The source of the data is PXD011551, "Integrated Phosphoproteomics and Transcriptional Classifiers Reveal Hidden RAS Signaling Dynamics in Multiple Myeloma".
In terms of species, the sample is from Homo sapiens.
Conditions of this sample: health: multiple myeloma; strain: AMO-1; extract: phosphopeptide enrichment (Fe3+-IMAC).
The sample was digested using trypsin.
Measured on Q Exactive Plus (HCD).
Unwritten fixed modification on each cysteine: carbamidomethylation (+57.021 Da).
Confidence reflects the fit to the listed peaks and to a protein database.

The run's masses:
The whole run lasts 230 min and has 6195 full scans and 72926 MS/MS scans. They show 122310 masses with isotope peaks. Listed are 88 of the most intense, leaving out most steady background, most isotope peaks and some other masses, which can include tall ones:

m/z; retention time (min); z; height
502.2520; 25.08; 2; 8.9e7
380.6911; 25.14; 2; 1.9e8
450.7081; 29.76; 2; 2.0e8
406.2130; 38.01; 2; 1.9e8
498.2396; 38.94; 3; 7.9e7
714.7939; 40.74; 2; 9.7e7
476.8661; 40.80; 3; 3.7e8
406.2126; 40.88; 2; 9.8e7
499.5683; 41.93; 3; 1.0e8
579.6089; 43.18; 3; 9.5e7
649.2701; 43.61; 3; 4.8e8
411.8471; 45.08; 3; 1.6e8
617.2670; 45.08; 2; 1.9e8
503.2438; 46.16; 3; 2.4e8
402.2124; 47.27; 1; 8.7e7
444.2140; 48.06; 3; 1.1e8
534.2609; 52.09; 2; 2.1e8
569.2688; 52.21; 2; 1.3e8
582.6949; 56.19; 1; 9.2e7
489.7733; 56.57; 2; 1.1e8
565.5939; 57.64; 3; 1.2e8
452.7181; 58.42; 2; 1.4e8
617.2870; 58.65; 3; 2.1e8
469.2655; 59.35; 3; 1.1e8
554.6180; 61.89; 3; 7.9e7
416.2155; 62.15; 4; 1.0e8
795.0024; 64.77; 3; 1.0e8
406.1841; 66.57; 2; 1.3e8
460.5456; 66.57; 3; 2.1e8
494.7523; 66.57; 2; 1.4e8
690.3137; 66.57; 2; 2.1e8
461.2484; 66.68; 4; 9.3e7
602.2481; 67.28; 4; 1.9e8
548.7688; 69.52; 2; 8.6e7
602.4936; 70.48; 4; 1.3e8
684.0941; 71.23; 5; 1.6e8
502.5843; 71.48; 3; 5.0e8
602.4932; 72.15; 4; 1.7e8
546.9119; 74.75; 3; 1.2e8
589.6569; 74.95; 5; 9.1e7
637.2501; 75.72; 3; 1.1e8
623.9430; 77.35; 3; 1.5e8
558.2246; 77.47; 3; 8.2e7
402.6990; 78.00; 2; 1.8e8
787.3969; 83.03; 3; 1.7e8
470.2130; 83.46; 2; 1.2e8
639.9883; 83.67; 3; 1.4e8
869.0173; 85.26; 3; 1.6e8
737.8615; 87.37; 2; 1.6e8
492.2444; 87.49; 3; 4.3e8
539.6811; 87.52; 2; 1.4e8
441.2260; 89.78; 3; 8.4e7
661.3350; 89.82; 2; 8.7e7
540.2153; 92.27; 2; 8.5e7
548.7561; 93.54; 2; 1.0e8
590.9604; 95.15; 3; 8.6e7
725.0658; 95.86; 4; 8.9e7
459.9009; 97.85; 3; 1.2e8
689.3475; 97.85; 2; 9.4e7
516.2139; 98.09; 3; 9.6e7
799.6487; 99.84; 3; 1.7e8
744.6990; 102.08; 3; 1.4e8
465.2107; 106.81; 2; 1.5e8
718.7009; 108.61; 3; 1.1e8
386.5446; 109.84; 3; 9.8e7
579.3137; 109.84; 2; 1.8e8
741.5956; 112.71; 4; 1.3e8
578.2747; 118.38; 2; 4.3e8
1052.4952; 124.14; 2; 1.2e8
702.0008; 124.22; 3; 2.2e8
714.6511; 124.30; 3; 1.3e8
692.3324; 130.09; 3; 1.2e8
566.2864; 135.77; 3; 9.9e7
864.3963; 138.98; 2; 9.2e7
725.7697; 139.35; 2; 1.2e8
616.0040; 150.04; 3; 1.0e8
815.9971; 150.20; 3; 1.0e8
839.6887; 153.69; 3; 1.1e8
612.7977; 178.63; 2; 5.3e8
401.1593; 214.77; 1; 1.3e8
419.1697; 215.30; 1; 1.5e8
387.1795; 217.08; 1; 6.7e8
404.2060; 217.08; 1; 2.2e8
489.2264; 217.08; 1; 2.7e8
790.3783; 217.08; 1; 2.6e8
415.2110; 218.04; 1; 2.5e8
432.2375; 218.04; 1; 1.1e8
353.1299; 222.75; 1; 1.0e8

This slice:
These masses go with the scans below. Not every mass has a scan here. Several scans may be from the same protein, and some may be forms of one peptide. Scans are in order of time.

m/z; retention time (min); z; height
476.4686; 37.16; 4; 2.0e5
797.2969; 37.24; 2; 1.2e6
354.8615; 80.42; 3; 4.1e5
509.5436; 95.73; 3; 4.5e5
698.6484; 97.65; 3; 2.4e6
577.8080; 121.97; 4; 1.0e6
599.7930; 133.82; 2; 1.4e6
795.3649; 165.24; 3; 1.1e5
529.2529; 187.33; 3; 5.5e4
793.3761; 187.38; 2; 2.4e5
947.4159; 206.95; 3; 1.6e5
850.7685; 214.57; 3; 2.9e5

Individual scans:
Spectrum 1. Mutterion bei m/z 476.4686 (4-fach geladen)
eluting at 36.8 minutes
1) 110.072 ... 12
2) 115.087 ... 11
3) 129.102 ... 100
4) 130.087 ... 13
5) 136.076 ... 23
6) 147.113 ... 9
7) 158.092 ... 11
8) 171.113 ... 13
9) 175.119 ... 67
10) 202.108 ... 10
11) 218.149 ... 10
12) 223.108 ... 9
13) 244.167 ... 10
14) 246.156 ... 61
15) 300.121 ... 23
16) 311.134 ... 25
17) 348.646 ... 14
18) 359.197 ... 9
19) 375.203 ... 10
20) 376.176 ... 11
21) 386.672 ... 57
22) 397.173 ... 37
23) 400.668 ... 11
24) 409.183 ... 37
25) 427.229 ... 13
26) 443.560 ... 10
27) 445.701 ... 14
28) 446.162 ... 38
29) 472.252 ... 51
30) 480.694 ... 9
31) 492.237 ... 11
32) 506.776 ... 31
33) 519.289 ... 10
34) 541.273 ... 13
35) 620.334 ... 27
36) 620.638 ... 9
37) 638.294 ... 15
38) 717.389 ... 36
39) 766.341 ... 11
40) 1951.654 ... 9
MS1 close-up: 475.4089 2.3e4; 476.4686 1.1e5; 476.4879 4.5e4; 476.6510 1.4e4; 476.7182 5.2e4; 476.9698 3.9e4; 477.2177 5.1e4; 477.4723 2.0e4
Match: KHS(ph)PS(ph)PPPPTPTESRK [0.99]
Fragment annotation:
ion	m/z
y1-H2O	129.10
b7++	446.16
b7-H3PO4++	397.17
y6	717.39
y9++	506.78
y5	620.33
b5-H3PO4++	300.12
b6-H3PO4++	348.65
b8-H3PO4++	445.70
y1-NH3	130.09
H immonium	110.07
y4	519.29
y6++	359.20
y1	147.11

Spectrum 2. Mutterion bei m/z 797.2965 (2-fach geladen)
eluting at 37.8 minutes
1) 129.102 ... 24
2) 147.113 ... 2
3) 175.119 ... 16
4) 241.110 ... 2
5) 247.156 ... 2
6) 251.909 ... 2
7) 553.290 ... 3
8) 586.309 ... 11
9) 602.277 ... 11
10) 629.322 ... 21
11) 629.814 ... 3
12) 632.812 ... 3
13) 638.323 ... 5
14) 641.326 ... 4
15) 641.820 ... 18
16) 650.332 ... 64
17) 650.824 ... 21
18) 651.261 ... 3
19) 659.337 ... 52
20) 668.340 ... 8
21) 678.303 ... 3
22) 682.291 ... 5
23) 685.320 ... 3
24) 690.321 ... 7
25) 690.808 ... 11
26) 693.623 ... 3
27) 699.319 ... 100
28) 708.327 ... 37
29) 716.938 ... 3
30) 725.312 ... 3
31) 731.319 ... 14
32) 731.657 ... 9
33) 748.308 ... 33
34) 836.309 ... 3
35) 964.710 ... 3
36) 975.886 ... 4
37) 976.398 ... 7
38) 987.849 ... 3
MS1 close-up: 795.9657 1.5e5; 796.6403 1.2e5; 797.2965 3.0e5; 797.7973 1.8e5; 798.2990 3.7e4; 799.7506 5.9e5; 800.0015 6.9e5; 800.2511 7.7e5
Match: none found

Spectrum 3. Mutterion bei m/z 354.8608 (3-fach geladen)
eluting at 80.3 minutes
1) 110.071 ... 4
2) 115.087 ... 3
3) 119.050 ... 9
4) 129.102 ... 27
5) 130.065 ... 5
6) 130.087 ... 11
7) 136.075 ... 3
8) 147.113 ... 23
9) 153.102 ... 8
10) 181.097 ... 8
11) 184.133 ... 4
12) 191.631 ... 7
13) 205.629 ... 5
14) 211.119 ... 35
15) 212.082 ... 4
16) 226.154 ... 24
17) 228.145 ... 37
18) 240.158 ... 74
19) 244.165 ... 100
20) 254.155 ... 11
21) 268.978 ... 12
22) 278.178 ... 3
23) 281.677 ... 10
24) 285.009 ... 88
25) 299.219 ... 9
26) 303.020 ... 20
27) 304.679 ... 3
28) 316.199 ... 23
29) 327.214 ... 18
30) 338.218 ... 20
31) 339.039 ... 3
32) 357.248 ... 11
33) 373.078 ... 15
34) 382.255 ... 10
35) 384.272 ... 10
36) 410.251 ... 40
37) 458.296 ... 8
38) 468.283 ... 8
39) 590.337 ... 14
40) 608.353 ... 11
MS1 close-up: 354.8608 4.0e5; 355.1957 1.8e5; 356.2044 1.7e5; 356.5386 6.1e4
Match: ARVT(ph)PTLPK [0.99]
Fragment annotation:
ion	m/z
y2	244.17
b4-H3PO4	410.25
b2	228.15
b2-NH3	211.12
y1-H2O	129.10
y2-H2O	226.15
y1	147.11
b3	327.21
b5-H3PO4++	254.16
y3	357.25
b6-H3PO4	608.35
y1-NH3	130.09
a3	299.22
y4	458.30
b4-H3PO4++	205.63
b6-H3PO4++	304.68
y5++	278.18

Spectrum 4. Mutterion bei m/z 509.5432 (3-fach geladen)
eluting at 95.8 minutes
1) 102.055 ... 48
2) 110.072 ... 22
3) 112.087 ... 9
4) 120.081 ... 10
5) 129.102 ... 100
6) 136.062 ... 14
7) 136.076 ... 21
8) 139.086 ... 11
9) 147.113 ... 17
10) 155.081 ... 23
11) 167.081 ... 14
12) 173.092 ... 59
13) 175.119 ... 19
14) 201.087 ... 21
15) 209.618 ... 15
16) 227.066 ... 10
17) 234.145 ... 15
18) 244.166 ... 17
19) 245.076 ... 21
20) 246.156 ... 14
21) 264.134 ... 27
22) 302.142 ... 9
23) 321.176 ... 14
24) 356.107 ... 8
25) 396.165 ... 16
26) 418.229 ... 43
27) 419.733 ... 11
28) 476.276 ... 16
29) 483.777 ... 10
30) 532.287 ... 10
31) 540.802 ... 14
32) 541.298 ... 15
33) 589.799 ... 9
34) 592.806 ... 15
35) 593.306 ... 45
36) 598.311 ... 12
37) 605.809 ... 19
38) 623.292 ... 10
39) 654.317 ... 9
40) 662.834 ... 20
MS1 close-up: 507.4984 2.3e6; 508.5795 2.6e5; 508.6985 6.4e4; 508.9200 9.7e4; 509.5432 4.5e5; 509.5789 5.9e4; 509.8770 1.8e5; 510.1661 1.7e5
Match: EFHLNES(ph)GDPSSK [0.90]
Fragment annotation:
ion	m/z
y1-H2O	129.10
a1	102.06
y4	418.23
b4++	264.13
H immonium	110.07
y1	147.11
b3-H2O	396.17
y2	234.15
y4++	209.62
y3	321.18
F immonium	120.08
b5-H2O	623.29

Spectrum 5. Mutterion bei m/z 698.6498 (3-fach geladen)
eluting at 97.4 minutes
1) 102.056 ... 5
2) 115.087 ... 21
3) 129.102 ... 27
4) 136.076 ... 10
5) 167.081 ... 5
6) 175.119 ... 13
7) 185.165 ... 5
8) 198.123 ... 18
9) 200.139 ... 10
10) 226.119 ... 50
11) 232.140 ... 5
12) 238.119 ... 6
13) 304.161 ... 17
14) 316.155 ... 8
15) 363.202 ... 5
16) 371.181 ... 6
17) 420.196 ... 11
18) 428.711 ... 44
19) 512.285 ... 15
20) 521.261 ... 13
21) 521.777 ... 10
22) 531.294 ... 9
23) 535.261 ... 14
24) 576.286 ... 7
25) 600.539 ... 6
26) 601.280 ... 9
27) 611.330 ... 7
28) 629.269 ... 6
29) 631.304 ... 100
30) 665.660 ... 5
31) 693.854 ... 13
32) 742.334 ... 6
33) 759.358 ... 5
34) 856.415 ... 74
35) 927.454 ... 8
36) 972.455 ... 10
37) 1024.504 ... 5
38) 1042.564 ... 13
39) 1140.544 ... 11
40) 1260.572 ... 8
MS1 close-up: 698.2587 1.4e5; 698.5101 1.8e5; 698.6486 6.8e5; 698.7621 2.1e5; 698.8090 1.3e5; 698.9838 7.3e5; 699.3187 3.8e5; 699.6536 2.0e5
Match: AKTQT(ph)PPVS(ph)PAPQPTEER [0.85]; AKT(ph)QTPPVS(ph)PAPQPTEER [0.15]
Localization is not certain.
Fragment annotation, taking the likeliest candidate:
ion	m/z
y5	631.30
y7	856.42
int(PQ)	226.12
y7++	428.71
int(PQ-CO)	198.12
y2	304.16
b5-H3PO4	512.29
b10-H3PO4++	535.26
y13-H3PO4++	693.85
y1	175.12
b11-H3PO4	1140.54
y7-NH3++	420.20
b9-H3PO4	972.46
b2	200.14
y8	927.45
y5++	316.16
y6-H2O++	371.18
int(PPVS(ph)PA)	629.27
y6-NH3	742.33
y9	1024.50
E immonium	102.06
y6	759.36

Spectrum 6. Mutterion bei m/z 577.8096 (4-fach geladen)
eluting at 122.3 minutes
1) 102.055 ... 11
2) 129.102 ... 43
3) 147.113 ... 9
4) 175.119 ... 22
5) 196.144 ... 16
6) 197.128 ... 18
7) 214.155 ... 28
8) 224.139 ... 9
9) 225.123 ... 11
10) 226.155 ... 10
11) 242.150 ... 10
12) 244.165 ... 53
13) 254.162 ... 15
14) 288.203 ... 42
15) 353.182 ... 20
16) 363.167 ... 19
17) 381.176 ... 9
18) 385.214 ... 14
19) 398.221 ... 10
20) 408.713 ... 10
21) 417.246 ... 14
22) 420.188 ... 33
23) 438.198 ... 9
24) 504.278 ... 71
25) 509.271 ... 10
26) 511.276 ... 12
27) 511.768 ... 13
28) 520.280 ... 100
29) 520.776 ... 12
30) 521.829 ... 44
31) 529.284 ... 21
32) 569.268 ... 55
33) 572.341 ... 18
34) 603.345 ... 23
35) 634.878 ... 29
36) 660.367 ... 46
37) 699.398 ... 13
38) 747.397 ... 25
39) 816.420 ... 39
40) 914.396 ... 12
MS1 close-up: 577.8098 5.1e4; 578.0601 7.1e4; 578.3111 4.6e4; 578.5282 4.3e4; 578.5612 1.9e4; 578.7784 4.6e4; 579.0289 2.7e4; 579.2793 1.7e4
Match: KKPRPPPALGPEETS(ph)ASAGLPK [0.60]; KKPRPPPALGPEET(ph)SASAGLPK [0.30]; something unlisted [0.10]
Localization is not certain.
Fragment annotation, taking the likeliest candidate:
ion	m/z
y2	244.17
b10++	521.83
b2++	129.10
b12++	634.88
y6	572.34
b13++	699.40
E immonium	102.06
int(ALG)	242.15
y2-H2O	226.16
y1	147.11

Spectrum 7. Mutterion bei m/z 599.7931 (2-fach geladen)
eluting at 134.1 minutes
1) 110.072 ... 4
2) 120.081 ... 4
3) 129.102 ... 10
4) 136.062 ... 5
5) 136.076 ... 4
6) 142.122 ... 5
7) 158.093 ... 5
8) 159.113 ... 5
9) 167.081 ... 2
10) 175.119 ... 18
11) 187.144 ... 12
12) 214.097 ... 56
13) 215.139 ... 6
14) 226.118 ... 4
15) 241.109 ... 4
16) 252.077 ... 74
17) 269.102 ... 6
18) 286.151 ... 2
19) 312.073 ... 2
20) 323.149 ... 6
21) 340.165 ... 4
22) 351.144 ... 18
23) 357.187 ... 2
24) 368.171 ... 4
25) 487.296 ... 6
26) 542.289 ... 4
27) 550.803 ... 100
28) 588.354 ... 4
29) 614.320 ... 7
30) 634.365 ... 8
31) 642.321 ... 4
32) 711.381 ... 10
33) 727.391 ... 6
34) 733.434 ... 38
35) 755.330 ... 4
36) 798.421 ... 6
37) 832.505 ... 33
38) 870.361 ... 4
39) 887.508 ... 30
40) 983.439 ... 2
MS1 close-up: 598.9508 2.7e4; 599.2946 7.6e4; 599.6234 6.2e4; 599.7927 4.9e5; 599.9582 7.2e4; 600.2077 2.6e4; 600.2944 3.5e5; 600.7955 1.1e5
Match: unassigned

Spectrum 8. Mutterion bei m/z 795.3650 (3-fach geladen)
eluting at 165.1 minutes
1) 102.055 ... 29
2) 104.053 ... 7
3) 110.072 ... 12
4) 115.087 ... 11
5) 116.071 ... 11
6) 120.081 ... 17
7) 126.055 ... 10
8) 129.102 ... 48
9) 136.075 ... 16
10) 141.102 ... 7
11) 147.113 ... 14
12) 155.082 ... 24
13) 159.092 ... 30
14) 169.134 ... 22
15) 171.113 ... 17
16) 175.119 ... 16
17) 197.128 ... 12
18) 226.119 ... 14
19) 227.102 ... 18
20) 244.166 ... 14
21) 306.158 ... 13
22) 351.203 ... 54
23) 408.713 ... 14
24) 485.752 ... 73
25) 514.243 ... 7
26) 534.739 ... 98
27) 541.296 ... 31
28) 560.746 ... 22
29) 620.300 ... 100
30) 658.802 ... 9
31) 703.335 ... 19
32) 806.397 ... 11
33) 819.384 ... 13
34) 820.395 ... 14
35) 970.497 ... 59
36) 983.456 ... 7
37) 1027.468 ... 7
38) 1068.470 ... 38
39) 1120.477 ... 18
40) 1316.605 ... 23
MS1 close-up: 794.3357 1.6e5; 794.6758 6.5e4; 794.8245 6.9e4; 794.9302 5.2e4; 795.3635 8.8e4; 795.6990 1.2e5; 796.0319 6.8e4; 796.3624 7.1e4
Match: WFKDHYQDPVPGIT(ph)PSSSSR [0.90]
Fragment annotation:
ion	m/z
y6	620.30
y10++	534.74
y10-H3PO4++	485.75
y10-H3PO4	970.50
int(PVPG)	351.20
y10	1068.47
W immonium	159.09
int(PG)	155.08
b10	1316.61
int(PV-CO)	169.13
b8++	560.75
y7-H3PO4	703.34
b8	1120.48
F immonium	120.08
int(GI)	171.11
y1	175.12
Y immonium	136.08
y8-H3PO4++	408.71
a2	306.16
int(PV)	197.13
H immonium	110.07
b10++	658.80

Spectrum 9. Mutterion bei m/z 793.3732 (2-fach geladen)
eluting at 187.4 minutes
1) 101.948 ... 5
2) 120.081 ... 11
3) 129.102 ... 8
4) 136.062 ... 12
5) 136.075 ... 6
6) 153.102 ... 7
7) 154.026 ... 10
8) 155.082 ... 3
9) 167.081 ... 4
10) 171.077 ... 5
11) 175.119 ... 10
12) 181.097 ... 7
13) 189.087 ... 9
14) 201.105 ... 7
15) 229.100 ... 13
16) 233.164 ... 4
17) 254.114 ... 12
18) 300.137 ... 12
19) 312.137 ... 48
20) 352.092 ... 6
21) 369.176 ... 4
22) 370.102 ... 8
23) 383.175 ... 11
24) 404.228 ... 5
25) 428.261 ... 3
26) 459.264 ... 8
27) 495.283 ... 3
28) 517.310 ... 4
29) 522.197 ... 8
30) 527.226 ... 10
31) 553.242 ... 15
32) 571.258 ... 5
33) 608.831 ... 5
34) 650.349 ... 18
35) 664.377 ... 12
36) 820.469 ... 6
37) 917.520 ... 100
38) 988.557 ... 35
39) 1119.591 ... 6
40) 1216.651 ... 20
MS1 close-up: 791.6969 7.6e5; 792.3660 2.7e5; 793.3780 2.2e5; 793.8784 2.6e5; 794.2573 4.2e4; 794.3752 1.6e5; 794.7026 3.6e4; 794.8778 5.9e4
Match: STT(ph)PMAPGVFLTQR [0.98]
Fragment annotation:
ion	m/z
y8	917.52
y9	988.56
y11	1216.65
y12-H3PO4++	650.35
int(PM)	229.10
y5	664.38
int(PMA)	300.14
F immonium	120.08
y1	175.12
b2	189.09
b3	370.10
y8++	459.26
int(PM-CO)	201.11
b3-H2O	352.09
y7	820.47
y10	1119.59
y11++	608.83
b2-H2O	171.08
y3	404.23
b6-H3PO4	571.26
y4	517.31
b4-H3PO4	369.18
int(PG)	155.08

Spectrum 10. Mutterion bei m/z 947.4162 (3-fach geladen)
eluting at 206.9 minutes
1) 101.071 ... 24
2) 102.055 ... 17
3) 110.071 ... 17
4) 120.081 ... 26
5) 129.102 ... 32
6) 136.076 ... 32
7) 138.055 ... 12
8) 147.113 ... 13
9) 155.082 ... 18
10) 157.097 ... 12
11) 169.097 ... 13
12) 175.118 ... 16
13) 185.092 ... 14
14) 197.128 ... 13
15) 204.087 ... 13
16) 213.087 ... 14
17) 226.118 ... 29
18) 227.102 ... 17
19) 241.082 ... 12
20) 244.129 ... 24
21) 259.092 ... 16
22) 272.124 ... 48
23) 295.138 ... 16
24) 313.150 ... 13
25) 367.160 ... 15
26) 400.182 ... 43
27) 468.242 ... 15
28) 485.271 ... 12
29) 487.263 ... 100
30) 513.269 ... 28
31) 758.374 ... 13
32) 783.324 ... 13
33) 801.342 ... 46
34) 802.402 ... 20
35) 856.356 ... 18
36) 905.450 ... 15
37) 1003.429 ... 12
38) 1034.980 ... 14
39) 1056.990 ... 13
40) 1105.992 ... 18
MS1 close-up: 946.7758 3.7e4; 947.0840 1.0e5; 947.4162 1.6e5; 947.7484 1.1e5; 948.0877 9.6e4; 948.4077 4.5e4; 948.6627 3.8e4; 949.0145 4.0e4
Match: not identified

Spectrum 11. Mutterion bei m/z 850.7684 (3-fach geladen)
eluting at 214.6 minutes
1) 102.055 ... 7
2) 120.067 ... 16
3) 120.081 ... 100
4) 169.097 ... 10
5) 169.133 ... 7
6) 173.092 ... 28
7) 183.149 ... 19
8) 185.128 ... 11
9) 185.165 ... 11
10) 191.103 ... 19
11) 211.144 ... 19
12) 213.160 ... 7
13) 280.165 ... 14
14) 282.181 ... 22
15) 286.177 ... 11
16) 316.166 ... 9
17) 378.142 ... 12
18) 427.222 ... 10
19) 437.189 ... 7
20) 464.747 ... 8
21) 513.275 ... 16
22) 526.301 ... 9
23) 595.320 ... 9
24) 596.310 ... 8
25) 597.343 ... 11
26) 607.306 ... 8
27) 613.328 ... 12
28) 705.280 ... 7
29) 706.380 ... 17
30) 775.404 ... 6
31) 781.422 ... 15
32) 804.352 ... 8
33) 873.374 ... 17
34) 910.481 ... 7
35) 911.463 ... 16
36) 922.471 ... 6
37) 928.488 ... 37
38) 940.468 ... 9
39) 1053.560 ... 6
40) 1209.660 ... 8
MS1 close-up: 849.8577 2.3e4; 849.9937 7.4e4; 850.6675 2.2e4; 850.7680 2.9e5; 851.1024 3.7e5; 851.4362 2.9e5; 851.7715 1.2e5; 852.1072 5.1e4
Match: VLGANASPAFPLAPVT(ph)PTEVSFLAT [0.65]; VLGANASPAFPLAPVTPTEVS(ph)FLAT [0.10]; VLGANASPAFPLAPVTPT(ph)EVSFLAT [0.10]
Localization is not certain.
Fragment annotation, taking the likeliest candidate:
ion	m/z
F immonium	120.08
b10	928.49
y2-H2O	173.09
int(PLA)	282.18
int(PL-CO)	183.15
int(PL)	211.14
y2	191.10
b10-NH3	911.46
y1	120.07
b9	781.42
b7	613.33
int(PVT(ph))	378.14
y3-H2O	286.18
int(LA)	185.13
a2	185.17
int(PAFPLA)	597.34
int(PA)	169.10
int(PTEV)	427.22
b7-H2O	595.32
b6	526.30
int(PAF)	316.17
b7-NH3	596.31
b13	1209.66
int(PVT(ph)PTE)	705.28
b2	213.16
y1-H2O	102.06
b10-H2O	910.48

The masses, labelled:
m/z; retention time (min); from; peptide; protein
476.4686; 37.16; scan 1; KHS(ph)PS(ph)PPPPTPTESRK; SMARCC1
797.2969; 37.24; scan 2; unlabelled; -
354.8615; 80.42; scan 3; ARVT(ph)PTLPK; PHF8
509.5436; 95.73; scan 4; EFHLNES(ph)GDPSSK; SET (or a close relative)
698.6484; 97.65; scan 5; AKTQT(ph)PPVS(ph)PAPQPTEER (site uncertain); CTTN
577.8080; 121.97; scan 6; KKPRPPPALGPEETS(ph)ASAGLPK (site uncertain); SET
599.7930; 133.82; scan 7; unlabelled; -
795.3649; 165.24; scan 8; WFKDHYQDPVPGIT(ph)PSSSSR; SUPT6H
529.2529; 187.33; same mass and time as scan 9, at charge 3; STT(ph)PMAPGVFLTQR; PHF8
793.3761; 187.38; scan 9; STT(ph)PMAPGVFLTQR; PHF8
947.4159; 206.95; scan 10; unlabelled; -
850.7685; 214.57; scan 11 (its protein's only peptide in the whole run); VLGANASPAFPLAPVT(ph)PTEVSFLAT (site uncertain); CCDC69 (rests on one peptide)

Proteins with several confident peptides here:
- Scans 3 and 9: 2 peptides of Histone lysine demethylase PHF8 (PHF8, Q9UPP1). These scans cover residues 883-891 and 1005-1018 of its 1060 residues.
- Scans 4 and 6: 2 peptides of Protein SET (SET, Q01105). These scans cover residues 14-35 and 155-167 of its 290 residues. 1 of the peptides could also come from a close relative.